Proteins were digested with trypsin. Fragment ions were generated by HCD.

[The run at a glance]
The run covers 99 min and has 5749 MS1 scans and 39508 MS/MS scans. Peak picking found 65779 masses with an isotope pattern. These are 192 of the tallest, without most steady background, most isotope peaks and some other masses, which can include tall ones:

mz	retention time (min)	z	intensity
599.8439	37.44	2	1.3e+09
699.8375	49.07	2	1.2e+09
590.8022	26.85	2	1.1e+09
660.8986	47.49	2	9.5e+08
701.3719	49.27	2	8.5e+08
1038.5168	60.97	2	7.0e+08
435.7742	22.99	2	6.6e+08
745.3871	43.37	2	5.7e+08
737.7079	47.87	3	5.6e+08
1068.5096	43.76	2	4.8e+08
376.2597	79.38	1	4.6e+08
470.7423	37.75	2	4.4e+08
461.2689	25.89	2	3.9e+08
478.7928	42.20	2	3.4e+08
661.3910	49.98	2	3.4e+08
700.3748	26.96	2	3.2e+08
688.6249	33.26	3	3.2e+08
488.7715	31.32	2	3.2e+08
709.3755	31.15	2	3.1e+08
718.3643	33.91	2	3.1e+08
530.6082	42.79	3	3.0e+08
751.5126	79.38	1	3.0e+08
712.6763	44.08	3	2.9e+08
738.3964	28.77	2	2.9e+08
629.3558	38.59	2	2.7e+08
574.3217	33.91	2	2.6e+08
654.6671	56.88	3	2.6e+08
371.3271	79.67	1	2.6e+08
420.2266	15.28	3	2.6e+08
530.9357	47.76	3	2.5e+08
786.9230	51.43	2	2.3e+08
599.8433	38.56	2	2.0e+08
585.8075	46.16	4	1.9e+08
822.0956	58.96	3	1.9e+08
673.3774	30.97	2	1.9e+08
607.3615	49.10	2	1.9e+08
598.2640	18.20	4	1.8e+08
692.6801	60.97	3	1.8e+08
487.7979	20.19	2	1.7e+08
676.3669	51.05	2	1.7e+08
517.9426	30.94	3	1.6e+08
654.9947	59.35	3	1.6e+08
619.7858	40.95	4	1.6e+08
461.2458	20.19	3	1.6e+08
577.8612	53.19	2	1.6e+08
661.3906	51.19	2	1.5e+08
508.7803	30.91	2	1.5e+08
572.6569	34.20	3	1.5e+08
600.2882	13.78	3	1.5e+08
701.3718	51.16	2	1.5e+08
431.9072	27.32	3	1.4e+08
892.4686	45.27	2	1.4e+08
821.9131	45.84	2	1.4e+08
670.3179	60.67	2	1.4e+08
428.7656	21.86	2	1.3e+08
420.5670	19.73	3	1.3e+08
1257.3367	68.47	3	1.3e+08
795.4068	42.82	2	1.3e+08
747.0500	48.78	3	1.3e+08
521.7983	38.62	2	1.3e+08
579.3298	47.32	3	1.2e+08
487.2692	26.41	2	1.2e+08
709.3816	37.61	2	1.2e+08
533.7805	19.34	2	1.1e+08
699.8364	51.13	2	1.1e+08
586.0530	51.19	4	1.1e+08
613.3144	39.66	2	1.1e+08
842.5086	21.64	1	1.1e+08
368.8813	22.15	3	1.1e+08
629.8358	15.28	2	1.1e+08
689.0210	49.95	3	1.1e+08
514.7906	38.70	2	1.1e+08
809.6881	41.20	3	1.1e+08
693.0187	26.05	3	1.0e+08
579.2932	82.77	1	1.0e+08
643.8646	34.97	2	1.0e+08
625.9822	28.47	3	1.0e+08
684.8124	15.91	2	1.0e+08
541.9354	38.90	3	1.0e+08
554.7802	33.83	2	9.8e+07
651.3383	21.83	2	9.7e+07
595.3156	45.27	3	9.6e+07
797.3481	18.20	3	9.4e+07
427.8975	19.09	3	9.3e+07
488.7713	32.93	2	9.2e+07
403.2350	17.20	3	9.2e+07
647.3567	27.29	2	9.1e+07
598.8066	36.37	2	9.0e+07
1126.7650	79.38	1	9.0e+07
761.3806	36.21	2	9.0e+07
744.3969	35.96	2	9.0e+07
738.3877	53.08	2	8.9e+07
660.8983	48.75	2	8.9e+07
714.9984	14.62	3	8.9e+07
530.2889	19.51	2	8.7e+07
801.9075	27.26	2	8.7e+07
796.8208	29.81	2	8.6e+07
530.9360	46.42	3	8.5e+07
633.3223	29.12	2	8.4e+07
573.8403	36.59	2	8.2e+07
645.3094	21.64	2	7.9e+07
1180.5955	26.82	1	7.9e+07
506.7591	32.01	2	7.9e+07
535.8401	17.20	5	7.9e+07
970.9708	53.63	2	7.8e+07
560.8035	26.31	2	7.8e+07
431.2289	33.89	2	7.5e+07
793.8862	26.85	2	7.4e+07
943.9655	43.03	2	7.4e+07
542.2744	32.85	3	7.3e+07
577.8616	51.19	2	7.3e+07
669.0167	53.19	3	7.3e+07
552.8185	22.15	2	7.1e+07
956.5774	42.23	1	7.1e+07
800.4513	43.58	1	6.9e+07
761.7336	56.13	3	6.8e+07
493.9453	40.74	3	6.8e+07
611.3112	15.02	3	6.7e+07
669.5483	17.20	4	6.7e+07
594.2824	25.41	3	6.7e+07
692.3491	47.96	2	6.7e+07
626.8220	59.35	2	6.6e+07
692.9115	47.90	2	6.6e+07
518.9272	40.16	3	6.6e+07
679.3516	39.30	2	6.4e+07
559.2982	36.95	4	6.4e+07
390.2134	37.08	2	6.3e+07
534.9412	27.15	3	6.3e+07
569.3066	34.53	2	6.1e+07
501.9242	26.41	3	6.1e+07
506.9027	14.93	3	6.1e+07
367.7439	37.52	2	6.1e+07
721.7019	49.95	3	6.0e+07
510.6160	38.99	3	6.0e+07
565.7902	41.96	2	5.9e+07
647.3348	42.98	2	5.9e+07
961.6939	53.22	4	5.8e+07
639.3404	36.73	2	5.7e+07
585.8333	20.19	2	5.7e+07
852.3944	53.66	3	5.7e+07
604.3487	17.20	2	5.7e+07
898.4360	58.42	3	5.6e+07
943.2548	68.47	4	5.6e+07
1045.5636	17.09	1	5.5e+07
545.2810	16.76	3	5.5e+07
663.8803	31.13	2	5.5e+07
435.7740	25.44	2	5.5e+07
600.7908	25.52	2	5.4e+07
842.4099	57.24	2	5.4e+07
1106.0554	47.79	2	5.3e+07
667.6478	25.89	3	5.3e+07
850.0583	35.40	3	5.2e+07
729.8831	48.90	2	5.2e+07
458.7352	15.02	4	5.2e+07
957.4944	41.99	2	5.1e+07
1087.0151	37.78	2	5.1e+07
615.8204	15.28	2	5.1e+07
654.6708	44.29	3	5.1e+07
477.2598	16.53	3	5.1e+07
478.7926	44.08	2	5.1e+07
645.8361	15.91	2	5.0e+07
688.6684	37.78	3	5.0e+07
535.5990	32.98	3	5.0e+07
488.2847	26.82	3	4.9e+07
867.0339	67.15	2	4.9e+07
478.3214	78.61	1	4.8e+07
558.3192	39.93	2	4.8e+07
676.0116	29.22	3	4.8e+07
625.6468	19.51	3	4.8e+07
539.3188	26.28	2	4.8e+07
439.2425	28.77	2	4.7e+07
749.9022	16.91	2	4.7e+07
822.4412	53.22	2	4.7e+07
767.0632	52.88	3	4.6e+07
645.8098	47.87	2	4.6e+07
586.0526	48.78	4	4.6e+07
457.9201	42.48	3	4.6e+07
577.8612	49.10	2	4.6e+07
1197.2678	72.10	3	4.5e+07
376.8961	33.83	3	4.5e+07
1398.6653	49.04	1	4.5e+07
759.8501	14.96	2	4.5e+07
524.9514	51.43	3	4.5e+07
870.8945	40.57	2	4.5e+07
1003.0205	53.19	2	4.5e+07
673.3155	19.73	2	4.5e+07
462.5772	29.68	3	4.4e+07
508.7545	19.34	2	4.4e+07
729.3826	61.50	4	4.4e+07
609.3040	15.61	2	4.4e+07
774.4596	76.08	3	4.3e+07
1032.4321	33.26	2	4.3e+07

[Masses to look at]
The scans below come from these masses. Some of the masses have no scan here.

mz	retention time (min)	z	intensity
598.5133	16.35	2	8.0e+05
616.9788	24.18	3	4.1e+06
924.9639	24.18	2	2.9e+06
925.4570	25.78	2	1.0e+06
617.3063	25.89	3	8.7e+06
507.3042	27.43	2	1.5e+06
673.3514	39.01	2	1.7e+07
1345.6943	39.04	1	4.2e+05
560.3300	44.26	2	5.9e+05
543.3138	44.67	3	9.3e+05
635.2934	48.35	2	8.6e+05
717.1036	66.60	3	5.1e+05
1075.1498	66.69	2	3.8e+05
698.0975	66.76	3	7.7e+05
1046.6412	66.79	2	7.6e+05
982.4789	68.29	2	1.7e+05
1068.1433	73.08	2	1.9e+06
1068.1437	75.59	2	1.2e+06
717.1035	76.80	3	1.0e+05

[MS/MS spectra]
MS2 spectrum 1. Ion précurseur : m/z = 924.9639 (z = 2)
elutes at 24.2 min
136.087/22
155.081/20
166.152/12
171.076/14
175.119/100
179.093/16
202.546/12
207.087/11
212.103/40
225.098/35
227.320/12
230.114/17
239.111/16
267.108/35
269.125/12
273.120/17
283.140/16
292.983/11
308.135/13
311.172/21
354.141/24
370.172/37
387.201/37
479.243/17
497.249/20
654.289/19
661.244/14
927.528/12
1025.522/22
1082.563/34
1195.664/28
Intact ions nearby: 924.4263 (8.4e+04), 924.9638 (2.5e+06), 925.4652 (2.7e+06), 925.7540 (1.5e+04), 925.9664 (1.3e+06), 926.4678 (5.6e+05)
Best candidate: ATQSHELGPNVQSLPDR
Probability: 90%
Annotated peaks:
- b2-H2O, 155.081
- y1, 175.119
- internal-SH-H2O, 207.087
- internal-PN, 212.103
- internal-SH, 225.098
- internal-TQ, 230.114
- internal-HE, 267.108
- internal-GPN, 269.125
- y2-NH3, 273.120
- b3-H2O, 283.140
- internal-PNV, 311.172
- internal-SHE, 354.141
- b4-H2O, 370.172
- y3, 387.201
- b6, 654.289
- y9, 1025.522
- y10, 1082.563
- y11, 1195.664

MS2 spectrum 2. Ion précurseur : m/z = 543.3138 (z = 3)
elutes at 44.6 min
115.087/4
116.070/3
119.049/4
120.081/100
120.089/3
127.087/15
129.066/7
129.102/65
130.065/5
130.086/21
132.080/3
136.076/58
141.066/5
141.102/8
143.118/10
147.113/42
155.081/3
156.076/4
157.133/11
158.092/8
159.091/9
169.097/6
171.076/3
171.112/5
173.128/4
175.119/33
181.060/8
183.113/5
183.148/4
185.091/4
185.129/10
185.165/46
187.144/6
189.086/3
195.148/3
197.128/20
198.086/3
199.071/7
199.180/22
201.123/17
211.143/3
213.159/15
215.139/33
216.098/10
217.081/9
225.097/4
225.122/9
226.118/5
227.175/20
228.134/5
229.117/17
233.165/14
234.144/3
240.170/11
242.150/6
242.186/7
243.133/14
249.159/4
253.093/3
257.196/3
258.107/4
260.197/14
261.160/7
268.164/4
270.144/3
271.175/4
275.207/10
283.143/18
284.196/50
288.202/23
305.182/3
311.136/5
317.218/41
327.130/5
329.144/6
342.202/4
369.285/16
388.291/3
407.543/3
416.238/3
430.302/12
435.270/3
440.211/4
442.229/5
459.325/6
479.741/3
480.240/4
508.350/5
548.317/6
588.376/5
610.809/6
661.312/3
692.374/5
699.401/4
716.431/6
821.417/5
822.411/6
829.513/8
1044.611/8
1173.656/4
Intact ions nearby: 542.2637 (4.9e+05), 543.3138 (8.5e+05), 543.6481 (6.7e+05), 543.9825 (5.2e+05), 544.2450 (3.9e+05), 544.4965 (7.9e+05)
Best candidate: IVELESQLQEALKK
Probability: 99%
Annotated peaks:
- y1-H2O, 129.102
- y1-NH3, 130.086
- y1, 147.113
- a2, 185.165
- b2-H2O, 195.148
- b2, 213.159
- y2-H2O, 257.196
- y2, 275.207
- b3, 342.202
- y3, 388.291
- y4, 459.325
- y5, 588.376
- y6-NH3, 699.401
- y6, 716.431
- y7, 829.513
- y9, 1044.611
- y10, 1173.656

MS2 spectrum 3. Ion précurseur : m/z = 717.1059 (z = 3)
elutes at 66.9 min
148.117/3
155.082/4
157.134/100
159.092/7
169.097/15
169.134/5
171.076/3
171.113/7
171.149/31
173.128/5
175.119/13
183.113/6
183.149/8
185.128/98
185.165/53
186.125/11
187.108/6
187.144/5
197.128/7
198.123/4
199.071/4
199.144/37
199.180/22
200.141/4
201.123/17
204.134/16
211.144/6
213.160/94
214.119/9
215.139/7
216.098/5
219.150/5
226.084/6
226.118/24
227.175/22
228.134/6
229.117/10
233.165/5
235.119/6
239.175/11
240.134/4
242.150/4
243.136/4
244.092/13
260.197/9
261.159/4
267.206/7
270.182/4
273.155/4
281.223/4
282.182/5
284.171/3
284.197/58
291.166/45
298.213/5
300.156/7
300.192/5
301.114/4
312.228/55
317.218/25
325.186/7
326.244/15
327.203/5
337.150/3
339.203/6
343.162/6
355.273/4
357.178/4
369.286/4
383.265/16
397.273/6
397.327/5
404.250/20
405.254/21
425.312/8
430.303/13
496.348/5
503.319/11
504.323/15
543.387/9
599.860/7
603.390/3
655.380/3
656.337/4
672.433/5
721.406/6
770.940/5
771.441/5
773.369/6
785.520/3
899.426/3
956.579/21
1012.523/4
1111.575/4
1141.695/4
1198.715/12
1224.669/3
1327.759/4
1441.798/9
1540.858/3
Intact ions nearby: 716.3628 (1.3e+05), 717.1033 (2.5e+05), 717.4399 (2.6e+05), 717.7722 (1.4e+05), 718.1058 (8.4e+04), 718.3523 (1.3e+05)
Best candidate: AIVVLLVNEGK(cam)GNLELLGLK
Probability: 75%
Also possible: something unlisted (25%)
Annotated peaks:
- a2, 157.134
- b2, 185.128
- y2, 260.197
- b3, 284.197
- y3-NH3, 300.192
- internal-NEG, 301.114
- internal-IVV, 312.228
- y3, 317.218
- internal-VLL, 326.244
- internal-LVN, 327.203
- internal-VNE, 343.162
- a4, 355.273
- internal-NLE, 357.178
- b4, 383.265
- internal-IVVL, 425.312
- y4, 430.303
- b5, 496.348
- y5, 543.387
- y11^2+, 599.860
- y12-H2O^2+, 655.380
- y6, 672.433
- y13^2+, 721.406
- y14^2+, 770.940
- y14^2+ iso1, 771.441
- y7, 785.520
- y9, 956.579
- y10, 1141.695
- y11, 1198.715
- y12, 1327.759
- y13, 1441.798
- y14, 1540.858

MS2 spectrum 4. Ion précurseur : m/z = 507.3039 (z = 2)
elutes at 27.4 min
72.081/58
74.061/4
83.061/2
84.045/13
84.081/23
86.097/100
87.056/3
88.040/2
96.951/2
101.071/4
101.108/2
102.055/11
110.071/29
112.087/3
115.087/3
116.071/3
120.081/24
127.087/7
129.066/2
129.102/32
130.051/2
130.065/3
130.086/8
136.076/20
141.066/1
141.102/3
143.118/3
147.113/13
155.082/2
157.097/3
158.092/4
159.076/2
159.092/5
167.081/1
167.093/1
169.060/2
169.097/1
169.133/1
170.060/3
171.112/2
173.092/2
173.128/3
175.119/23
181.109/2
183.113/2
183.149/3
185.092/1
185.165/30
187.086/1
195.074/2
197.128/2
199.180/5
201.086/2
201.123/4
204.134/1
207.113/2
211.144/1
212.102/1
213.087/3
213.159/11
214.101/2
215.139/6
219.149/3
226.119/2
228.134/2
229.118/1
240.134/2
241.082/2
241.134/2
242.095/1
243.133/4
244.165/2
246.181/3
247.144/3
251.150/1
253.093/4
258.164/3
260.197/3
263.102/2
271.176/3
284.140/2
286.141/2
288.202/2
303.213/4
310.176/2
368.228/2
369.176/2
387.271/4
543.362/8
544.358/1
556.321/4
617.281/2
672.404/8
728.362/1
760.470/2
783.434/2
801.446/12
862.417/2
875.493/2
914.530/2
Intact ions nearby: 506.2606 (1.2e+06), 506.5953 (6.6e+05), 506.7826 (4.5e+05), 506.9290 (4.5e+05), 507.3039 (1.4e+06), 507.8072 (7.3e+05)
Best candidate: VLEEGVVIR
Probability: 99%
Annotated peaks:
- immonium V, 72.081
- immonium E-H2O, 84.045
- immonium L/I, 86.097
- immonium E, 102.055
- immonium R-NH3, 112.087
- internal-GV-CO, 129.102
- internal-GV, 157.097
- y1-NH3, 158.092
- y1, 175.119
- a2, 185.165
- b2, 213.159
- internal-LE-CO, 215.139
- internal-LE, 243.133
- y2-NH3, 271.176
- internal-EGV, 286.141
- y2, 288.202
- y3, 387.271
- y5, 543.362
- y6, 672.404
- y7-H2O, 783.434
- y7, 801.446
- y8, 914.530

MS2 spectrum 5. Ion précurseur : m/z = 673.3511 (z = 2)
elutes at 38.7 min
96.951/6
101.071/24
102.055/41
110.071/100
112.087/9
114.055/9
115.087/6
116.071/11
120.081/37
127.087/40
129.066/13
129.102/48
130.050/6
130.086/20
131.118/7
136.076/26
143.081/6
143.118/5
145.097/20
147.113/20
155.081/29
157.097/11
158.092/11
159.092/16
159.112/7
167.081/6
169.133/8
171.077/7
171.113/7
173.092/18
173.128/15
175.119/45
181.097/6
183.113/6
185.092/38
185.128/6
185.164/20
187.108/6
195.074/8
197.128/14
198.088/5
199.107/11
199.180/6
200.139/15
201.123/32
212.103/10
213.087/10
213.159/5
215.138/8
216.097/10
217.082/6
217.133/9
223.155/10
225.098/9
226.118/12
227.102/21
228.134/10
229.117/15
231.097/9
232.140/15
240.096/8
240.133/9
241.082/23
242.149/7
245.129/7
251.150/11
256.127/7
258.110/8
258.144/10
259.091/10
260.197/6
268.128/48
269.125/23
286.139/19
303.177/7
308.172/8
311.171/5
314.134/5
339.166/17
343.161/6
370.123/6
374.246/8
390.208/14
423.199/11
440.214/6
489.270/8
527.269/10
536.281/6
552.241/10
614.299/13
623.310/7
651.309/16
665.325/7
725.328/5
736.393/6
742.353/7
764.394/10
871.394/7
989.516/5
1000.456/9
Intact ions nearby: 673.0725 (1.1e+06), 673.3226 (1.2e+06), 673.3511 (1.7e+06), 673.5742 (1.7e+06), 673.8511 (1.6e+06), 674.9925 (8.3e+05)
Best candidate: (ac)-AATATATNLDNLK
Probability: 99%
Annotated peaks:
- b1, 114.055
- y1-H2O, 129.102
- y1-NH3, 130.086
- y1, 147.113
- a2, 157.097
- b2-H2O, 167.081
- b2, 185.092
- a3, 258.144
- y2, 260.197
- b3-H2O, 268.128
- b3, 286.139
- b4-H2O, 339.166
- b5-H2O, 440.214
- y4, 489.270
Likely interfering peptide: VEDGLHIISPELQEEEEQSHSQR/4 at m/z 673.07, with y1 175.119, b2 229.117, y2 303.177, y3 390.208, y4 527.269, y5 614.299, b6 651.309, b7 764.394

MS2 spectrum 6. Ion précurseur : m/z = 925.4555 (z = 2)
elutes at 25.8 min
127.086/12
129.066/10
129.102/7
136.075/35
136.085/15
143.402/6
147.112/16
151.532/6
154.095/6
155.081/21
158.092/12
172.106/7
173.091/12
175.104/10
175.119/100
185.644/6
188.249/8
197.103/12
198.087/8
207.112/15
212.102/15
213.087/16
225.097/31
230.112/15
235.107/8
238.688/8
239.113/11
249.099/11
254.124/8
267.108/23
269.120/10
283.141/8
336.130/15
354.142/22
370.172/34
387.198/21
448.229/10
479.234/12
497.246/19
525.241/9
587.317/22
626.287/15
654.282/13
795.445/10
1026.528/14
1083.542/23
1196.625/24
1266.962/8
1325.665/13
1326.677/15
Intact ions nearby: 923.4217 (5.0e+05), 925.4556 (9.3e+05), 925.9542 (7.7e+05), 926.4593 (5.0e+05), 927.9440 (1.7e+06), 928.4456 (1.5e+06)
Against scan 1, the neutral mass is about 0.98 Da heavier. Shared peaks include that scan's b6, y1 and y3. Shifted by that mass: scan 1's y9 to 1026.528, y10 to 1083.542, y11 to 1196.625.
Best candidate: ATQSHELGPNVQ(deam)SLPDR
Probability: 55%
Also possible: ATQSHELGPN(deam)VQSLPDR (40%)
Same sequence; the site is what is uncertain.
Annotated peaks (first sequence):
- b2-H2O, 155.081
- y1-NH3, 158.092
- b2, 173.091
- y1, 175.119
- internal-SH-CO, 197.103
- internal-PN, 212.102
- internal-PD, 213.087
- internal-SH, 225.097
- internal-TQ, 230.112
- internal-HE-CO, 239.113
- internal-HE-H2O, 249.099
- internal-HE, 267.108
- b3-H2O, 283.141
- internal-SHE-H2O, 336.130
- internal-SHE, 354.142
- b4-H2O, 370.172
- y3, 387.198
- a5, 497.246
- b5, 525.241
- y5, 587.317
- a6, 626.287
- b6, 654.282
- y9, 1026.528
- y10, 1083.542
- y11, 1196.625
- y12, 1325.665
- y12 iso1, 1326.677

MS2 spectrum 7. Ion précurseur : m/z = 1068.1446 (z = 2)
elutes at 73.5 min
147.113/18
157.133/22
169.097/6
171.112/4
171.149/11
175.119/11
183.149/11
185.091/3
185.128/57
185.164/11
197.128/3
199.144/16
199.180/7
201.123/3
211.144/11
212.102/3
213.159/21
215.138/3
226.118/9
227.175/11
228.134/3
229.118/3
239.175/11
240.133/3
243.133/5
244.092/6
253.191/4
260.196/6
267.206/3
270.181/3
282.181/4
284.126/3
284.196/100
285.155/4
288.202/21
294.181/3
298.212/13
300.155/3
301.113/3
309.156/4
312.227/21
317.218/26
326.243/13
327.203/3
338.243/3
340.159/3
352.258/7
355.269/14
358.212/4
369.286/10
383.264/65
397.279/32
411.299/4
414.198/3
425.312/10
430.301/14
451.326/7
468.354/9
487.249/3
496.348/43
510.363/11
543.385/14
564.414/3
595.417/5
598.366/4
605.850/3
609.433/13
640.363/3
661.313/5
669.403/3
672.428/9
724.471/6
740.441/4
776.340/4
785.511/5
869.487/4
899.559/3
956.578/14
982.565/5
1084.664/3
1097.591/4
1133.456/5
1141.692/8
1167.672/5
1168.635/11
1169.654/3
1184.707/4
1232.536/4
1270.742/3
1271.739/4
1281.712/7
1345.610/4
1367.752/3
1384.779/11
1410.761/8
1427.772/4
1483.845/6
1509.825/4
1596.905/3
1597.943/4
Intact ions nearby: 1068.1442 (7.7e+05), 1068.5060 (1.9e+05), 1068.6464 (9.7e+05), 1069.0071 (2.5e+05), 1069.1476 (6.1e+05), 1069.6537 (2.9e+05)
Best candidate: no confident match

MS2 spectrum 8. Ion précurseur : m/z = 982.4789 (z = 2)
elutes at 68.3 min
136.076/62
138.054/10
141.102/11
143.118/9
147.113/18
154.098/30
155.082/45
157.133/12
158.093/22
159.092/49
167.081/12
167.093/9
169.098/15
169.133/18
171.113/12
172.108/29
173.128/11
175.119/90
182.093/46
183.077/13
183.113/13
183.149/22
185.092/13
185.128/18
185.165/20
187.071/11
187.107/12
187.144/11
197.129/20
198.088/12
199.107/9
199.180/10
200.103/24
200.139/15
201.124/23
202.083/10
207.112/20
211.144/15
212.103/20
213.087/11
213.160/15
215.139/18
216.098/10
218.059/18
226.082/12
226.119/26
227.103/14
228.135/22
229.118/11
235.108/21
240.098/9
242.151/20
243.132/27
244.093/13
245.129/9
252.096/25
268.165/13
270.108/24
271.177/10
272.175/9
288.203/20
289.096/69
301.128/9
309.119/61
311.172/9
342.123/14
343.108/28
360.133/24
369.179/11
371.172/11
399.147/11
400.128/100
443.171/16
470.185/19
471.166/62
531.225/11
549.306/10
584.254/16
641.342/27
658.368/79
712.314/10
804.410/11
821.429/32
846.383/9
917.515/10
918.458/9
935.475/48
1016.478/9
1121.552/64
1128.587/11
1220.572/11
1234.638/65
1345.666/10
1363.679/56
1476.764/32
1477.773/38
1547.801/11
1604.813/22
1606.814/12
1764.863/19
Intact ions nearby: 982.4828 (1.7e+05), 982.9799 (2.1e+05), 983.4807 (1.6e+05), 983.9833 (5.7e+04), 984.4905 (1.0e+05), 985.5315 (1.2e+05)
Best candidate: QAC(cam)GALELWNYPSWLR
Probability: 99%
Annotated peaks:
- immonium Y, 136.076
- internal-AL-CO, 157.133
- y1-NH3, 158.093
- immonium W, 159.092
- internal-PS-H2O, 167.081
- a2, 172.108
- y1, 175.119
- b2-H2O, 182.093
- b2-NH3, 183.077
- internal-PS, 185.092
- internal-AL, 185.128
- b2, 200.103
- internal-LE-CO, 215.139
- internal-C(cam)G, 218.059
- internal-GAL, 242.151
- internal-LE, 243.132
- y2-NH3, 271.177
- y2, 288.203
- internal-AC(cam)G, 289.096
- internal-WN, 301.128
- b3-H2O, 342.123
- b3-NH3, 343.108
- b3, 360.133
- internal-PSW, 371.172
- b4-H2O, 399.147
- b4-NH3, 400.128
- b5-H2O, 470.185
- b5-NH3, 471.166
- b6-NH3, 584.254
- y5-NH3, 641.342
- y5, 658.368
- b7-H2O, 712.314
- y6-NH3, 804.410
- y6, 821.429
- y15^2+, 918.458
- y7, 935.475
- y8, 1121.552
- y9, 1234.638
- y10-H2O, 1345.666
- y10, 1363.679
- y11, 1476.764
- y11 iso1, 1477.773
- y12, 1547.801
- y13, 1604.813
- y14, 1764.863

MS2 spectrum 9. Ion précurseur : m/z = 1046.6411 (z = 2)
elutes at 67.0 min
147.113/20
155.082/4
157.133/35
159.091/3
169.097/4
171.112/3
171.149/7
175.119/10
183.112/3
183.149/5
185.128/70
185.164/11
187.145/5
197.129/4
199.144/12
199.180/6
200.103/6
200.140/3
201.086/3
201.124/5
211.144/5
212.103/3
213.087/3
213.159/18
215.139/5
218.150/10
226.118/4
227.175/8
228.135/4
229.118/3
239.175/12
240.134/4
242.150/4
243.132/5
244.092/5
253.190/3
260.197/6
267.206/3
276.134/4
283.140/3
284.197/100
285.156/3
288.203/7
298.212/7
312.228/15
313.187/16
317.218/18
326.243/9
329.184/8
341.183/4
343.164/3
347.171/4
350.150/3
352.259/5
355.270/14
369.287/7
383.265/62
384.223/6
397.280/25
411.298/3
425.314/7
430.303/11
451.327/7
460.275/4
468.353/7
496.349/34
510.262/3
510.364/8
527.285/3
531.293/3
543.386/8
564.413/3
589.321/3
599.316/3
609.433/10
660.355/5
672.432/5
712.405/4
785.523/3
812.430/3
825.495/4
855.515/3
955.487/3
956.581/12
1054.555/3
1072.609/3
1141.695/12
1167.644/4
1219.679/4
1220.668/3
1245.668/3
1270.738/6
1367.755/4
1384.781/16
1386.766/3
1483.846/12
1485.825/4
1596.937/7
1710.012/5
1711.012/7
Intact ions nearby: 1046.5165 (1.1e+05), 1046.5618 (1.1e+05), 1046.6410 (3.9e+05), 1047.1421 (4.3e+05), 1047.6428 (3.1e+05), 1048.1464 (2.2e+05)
Best candidate: AIVVLLVNEGKGNLELLGLK
Probability: 99%
Annotated peaks:
- y1, 147.113
- a2, 157.133
- internal-LG, 171.112
- internal-VV-CO, 171.149
- b2, 185.128
- internal-IV-CO, 185.164
- internal-VV, 199.144
- internal-LL-CO, 199.180
- internal-NL-CO, 200.140
- internal-IV, 213.159
- internal-LE-CO, 215.139
- internal-LL, 227.175
- internal-NL, 228.135
- internal-LE, 243.132
- internal-NE, 244.092
- y2, 260.197
- b3, 284.197
- internal-GNL, 285.156
- internal-IVV, 312.228
- y3, 317.218
- internal-VLL, 326.243
- internal-VNE, 343.164
- a4, 355.270
- b4, 383.265
- internal-LLGL, 397.280
- internal-IVVL, 425.314
- y4, 430.303
- a5, 468.353
- b5, 496.349
- y5, 543.386
- b6, 609.433
- y6, 672.432
- y16^2+, 855.515
- y9, 956.581
- y11, 1141.695
- y12, 1270.738
- y13-NH3, 1367.755
- y13, 1384.781
- y14, 1483.846
- y15, 1596.937
- y16, 1710.012
- y16 iso1, 1711.012

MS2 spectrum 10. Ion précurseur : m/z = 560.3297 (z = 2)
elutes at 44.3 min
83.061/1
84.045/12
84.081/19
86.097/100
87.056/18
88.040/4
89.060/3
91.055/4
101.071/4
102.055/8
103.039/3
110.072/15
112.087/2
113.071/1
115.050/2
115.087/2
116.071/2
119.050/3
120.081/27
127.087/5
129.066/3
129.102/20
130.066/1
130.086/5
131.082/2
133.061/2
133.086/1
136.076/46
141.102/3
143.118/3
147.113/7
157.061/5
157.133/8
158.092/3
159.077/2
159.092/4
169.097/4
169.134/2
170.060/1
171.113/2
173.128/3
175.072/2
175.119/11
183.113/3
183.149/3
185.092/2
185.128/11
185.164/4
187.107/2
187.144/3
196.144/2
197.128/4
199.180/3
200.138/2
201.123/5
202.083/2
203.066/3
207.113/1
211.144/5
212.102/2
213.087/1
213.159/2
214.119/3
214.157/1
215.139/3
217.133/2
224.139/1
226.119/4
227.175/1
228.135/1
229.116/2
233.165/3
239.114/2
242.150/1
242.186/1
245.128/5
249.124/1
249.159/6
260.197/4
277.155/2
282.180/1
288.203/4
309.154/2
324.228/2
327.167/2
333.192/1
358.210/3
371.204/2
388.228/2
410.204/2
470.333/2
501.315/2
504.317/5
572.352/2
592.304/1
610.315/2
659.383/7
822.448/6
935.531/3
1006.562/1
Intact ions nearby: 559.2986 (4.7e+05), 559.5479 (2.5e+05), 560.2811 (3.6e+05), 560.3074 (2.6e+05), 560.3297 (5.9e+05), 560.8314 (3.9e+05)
Best candidate: LALYSALGGVR
Probability: 95%
Annotated peaks:
- immonium L/I, 86.097
- immonium R-NH3, 112.087
- immonium Y, 136.076
- a2, 157.133
- y1-NH3, 158.092
- y1, 175.119
- b2, 185.128
- internal-GGV, 214.119
- internal-LGG, 228.135
- internal-ALG, 242.150
- y4-NH3, 371.204
- y4, 388.228
- y5, 501.315
- y6, 572.352
- y7, 659.383
- y8, 822.448
- y9, 935.531
- y10, 1006.562

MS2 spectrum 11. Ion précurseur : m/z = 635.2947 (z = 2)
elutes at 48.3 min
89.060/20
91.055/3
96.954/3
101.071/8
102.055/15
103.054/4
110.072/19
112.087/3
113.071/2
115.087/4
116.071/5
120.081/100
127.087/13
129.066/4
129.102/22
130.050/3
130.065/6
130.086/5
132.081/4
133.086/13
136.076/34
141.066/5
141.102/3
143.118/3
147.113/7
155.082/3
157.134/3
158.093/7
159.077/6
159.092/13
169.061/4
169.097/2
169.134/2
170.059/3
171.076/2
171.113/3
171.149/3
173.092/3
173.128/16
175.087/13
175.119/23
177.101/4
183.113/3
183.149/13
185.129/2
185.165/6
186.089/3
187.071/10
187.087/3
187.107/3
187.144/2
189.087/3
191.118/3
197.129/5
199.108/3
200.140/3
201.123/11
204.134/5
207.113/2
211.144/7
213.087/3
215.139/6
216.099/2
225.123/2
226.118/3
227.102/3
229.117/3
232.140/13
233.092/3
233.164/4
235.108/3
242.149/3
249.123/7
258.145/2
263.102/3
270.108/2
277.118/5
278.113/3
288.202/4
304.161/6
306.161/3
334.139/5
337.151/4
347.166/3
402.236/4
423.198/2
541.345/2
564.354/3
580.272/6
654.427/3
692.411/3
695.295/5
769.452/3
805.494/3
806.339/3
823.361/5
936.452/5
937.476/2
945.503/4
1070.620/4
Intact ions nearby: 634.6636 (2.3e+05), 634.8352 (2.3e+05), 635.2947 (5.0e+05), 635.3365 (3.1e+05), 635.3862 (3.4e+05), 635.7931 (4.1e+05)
Best candidate: EGFLQDFEER
Probability: 90%
Annotated peaks:
- immonium Q, 101.071
- a1, 102.055
- immonium R-NH3, 112.087
- immonium F, 120.081
- y1-NH3, 158.093
- a2, 159.077
- b2-H2O, 169.061
- y1, 175.119
- b2, 187.071
- y2, 304.161
- b3, 334.139
- y4, 580.272
- y5, 695.295
- y6, 823.361

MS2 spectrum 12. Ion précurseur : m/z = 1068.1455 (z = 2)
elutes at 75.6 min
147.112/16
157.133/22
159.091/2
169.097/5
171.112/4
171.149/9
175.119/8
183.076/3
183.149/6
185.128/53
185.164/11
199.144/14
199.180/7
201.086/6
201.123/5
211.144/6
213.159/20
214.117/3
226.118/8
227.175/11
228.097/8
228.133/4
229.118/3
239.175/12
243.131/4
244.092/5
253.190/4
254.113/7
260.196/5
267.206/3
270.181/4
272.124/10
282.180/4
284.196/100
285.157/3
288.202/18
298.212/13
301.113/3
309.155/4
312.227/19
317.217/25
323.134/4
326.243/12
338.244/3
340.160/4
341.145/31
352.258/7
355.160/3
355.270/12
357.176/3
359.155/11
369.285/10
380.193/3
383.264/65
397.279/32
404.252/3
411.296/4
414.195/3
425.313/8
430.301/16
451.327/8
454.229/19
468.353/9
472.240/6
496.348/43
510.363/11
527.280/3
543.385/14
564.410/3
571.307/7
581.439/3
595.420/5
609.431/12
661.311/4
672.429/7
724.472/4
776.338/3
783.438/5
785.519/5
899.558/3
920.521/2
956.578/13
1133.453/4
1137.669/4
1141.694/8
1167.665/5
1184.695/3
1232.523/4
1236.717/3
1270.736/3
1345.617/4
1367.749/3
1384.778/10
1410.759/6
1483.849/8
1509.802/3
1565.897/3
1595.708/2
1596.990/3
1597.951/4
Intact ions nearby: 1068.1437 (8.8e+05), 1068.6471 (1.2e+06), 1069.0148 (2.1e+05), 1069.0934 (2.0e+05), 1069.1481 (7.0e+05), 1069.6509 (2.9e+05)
Best candidate: none found

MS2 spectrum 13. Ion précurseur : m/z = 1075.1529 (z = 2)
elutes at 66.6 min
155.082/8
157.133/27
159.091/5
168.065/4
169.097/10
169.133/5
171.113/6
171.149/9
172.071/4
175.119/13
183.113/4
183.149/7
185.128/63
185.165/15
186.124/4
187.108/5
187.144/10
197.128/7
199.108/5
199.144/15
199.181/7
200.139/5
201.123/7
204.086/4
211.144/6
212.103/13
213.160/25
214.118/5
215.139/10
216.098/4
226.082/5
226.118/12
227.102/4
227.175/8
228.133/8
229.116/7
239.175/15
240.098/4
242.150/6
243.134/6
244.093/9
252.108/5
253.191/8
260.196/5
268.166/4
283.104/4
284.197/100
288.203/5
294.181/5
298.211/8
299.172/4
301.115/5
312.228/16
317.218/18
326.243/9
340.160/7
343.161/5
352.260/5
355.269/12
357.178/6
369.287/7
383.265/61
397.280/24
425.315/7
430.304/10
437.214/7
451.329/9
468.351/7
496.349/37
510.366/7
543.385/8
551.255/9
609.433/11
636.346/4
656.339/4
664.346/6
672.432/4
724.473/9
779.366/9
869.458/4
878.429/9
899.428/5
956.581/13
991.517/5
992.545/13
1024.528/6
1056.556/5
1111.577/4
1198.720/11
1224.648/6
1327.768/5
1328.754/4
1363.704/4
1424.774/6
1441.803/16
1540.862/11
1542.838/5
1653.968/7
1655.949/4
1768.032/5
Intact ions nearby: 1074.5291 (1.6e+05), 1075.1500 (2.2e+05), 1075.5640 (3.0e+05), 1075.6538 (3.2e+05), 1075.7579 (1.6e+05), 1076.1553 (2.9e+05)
Relative to scan 9, this peptide measures about 57.02 Da heavier. The peaks in common include scan 9's b5, b6, y2, y3, y4, y5, y6 and y9. Shifted by that mass: that scan's y11 to 1198.720, y12 to 1327.768, y13 to 1441.803, y14 to 1540.862, y15 to 1653.968.
Best candidate: AIVVLLVNEGK(cam)GNLELLGLK
Probability: 70%
Also possible: something unlisted (30%)
Annotated peaks:
- a2, 157.133
- internal-LG, 171.113
- internal-VV-CO, 171.149
- internal-GN, 172.071
- b2, 185.128
- internal-IV-CO, 185.165
- internal-VN-CO, 186.124
- internal-VV, 199.144
- internal-LL-CO, 199.181
- internal-NL-CO, 200.139
- internal-IV, 213.160
- internal-VN, 214.118
- internal-LE-CO, 215.139
- internal-NE-CO, 216.098
- internal-NE-H2O, 226.082
- internal-LL, 227.175
- internal-NL, 228.133
- internal-LE, 243.134
- internal-NE, 244.093
- y2, 260.196
- internal-NEG-H2O, 283.104
- b3, 284.197
- internal-NEG, 301.115
- internal-IVV, 312.228
- y3, 317.218
- internal-VLL, 326.243
- internal-VNE, 343.161
- a4, 355.269
- internal-NLE, 357.178
- b4, 383.265
- internal-LLGL, 397.280
- internal-IVVL, 425.315
- y4, 430.304
- a5, 468.351
- b5, 496.349
- y5, 543.385
- b6, 609.433
- y6, 672.432
- y9, 956.581
- y11, 1198.720
- y12, 1327.768
- y13-NH3, 1424.774
- y13, 1441.803
- y14, 1540.862
- y15, 1653.968

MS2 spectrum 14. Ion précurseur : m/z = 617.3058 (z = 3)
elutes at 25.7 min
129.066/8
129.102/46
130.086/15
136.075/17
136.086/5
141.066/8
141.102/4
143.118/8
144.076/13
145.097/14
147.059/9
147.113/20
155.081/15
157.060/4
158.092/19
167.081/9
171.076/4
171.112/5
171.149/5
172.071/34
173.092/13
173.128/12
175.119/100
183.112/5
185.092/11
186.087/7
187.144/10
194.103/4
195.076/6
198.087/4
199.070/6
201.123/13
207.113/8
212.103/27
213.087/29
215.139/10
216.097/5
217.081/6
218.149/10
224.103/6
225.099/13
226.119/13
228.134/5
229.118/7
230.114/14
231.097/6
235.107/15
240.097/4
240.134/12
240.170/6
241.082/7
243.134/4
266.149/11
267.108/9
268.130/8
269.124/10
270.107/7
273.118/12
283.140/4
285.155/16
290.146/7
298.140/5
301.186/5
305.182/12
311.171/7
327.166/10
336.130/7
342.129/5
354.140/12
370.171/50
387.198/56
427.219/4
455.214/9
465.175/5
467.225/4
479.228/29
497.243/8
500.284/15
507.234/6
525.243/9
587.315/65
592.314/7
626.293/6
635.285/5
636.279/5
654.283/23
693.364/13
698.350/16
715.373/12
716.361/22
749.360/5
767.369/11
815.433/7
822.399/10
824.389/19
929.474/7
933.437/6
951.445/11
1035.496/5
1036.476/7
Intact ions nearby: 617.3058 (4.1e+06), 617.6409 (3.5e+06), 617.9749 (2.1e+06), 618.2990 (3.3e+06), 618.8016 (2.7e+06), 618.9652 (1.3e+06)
Best candidate: ATQSHELGPNVQ(deam)SLPDR
Probability: 50%
Also possible: ATQSHELGPN(deam)VQSLPDR (45%)
Same sequence; the site is what is uncertain.
Annotated peaks (first sequence):
- internal-LG-CO, 143.118
- a2, 145.097
- b2-H2O, 155.081
- y1-NH3, 158.092
- internal-LG, 171.112
- b2, 173.092
- internal-SL-CO, 173.128
- y1, 175.119
- internal-SL-H2O, 183.112
- internal-PD-CO, 185.092
- y3^2+, 194.103
- internal-QS-H2O, 198.087
- internal-Q(deam)S-H2O, 199.070
- internal-SL, 201.123
- internal-PN, 212.103
- internal-PD, 213.087
- internal-EL-CO, 215.139
- internal-QS, 216.097
- internal-Q(deam)S, 217.081
- internal-SH, 225.099
- internal-VQ(deam), 229.118
- internal-TQ, 230.114
- internal-EL, 243.134
- internal-HE, 267.108
- internal-GPN, 269.124
- y2-NH3, 273.118
- b3-H2O, 283.140
- y5-H2O^2+, 285.155
- y2, 290.146
- internal-PNV, 311.171
- internal-SHE-H2O, 336.130
- internal-SHE, 354.140
- b4-H2O, 370.171
- y3, 387.198
- internal-Q(deam)SLP, 427.219
- internal-SHEL, 467.225
- a5, 497.243
- y4, 500.284
- b5-H2O, 507.234
- b5, 525.243
- y5, 587.315
- a6, 626.293
- b6-H2O, 636.279
- b6, 654.283
- y6-H2O, 698.350
- y6, 716.361
- b7-H2O, 749.360
- b7, 767.369
- y7, 815.433
- b8, 824.389
- y8, 929.474
- b10, 1035.496

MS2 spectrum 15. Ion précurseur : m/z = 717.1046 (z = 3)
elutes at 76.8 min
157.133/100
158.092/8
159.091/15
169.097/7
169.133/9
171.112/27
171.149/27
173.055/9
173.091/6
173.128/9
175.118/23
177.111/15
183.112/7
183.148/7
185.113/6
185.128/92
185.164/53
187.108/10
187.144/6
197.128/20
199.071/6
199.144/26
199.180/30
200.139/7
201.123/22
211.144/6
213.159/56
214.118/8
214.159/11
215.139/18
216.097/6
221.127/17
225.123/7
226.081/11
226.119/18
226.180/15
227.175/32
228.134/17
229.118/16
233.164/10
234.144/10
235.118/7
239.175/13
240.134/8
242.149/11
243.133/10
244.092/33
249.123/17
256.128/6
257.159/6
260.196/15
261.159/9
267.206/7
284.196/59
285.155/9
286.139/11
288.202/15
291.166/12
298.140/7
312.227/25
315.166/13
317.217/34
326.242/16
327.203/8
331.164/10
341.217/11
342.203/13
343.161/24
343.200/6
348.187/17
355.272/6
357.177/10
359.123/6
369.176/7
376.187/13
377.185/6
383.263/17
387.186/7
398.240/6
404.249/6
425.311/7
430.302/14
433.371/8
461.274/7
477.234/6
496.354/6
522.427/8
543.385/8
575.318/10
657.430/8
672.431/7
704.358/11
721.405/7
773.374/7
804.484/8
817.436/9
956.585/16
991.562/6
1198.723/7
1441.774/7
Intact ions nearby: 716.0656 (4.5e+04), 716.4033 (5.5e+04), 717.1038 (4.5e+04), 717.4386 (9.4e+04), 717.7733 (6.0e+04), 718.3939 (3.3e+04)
Compared with scan 9, the neutral mass is about 57.02 Da heavier. Recurring here: scan 9's b4, b5, y2, y3, y4, y5, y6 and y9. Moved by the same mass: scan 9's y11 to 1198.723, y13 to 1441.774.
Best candidate: AIVVLLVNEGK(cam)GNLELLGLK
Probability: 70%
Also possible: something unlisted (30%)
Annotated peaks:
- a2, 157.133
- b2, 185.128
- y2, 260.196
- b3, 284.196
- internal-GNL, 285.155
- internal-IVV, 312.227
- y3, 317.217
- internal-VLL, 326.242
- internal-LVN, 327.203
- internal-VNE, 343.161
- a4, 355.272
- internal-NLE, 357.177
- b4, 383.263
- internal-IVVL, 425.311
- y4, 430.302
- b5, 496.354
- y5, 543.385
- y6, 672.431
- y13^2+, 721.405
- y9, 956.585
- b10-NH3, 991.562
- y11, 1198.723
- y13, 1441.774

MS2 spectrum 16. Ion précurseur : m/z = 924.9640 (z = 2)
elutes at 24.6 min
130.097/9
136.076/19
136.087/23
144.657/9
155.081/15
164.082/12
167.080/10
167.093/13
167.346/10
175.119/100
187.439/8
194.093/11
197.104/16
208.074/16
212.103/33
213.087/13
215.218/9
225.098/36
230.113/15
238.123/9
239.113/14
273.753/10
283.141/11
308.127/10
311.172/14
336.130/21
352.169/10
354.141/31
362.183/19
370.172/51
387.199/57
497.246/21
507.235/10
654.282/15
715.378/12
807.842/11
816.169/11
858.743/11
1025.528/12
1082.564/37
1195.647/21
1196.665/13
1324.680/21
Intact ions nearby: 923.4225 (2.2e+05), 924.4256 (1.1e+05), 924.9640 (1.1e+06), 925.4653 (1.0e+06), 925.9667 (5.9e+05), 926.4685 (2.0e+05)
Same precursor as scan 1 and at about the same time. The peaks in common include that scan's b6, y1, y3, y9, y10 and y11.
Best candidate: ATQSHELGPNVQSLPDR
Probability: 90%
Annotated peaks:
- b2-H2O, 155.081
- y1, 175.119
- internal-SH-CO, 197.104
- internal-PN, 212.103
- internal-PD, 213.087
- internal-SH, 225.098
- internal-TQ, 230.113
- b3-H2O, 283.141
- internal-PNV, 311.172
- internal-SHE-H2O, 336.130
- internal-SHE, 354.141
- b4-H2O, 370.172
- y3, 387.199
- b5-H2O, 507.235
- b6, 654.282
- y6, 715.378
- y9, 1025.528
- y10, 1082.564
- y11, 1195.647
- y12, 1324.680

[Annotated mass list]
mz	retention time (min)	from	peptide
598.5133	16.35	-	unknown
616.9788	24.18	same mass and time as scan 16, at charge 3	ATQSHELGPNVQSLPDR
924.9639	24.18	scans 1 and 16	ATQSHELGPNVQSLPDR
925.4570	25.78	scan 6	ATQSHELGPNVQ(deam)SLPDR (site uncertain)
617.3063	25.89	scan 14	ATQSHELGPNVQ(deam)SLPDR (site uncertain)
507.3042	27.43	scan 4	VLEEGVVIR
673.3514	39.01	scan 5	(ac)-AATATATNLDNLK
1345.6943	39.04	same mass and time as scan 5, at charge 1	(ac)-AATATATNLDNLK
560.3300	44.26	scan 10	LALYSALGGVR
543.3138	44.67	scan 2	IVELESQLQEALKK
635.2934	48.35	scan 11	EGFLQDFEER
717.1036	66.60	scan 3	AIVVLLVNEGK(cam)GNLELLGLK (uncertain)
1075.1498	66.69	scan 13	AIVVLLVNEGK(cam)GNLELLGLK (uncertain)
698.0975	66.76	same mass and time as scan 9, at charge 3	AIVVLLVNEGKGNLELLGLK
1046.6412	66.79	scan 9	AIVVLLVNEGKGNLELLGLK
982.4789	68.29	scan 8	QAC(cam)GALELWNYPSWLR
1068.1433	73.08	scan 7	unknown
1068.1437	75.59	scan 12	unknown
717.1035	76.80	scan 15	AIVVLLVNEGK(cam)GNLELLGLK (uncertain)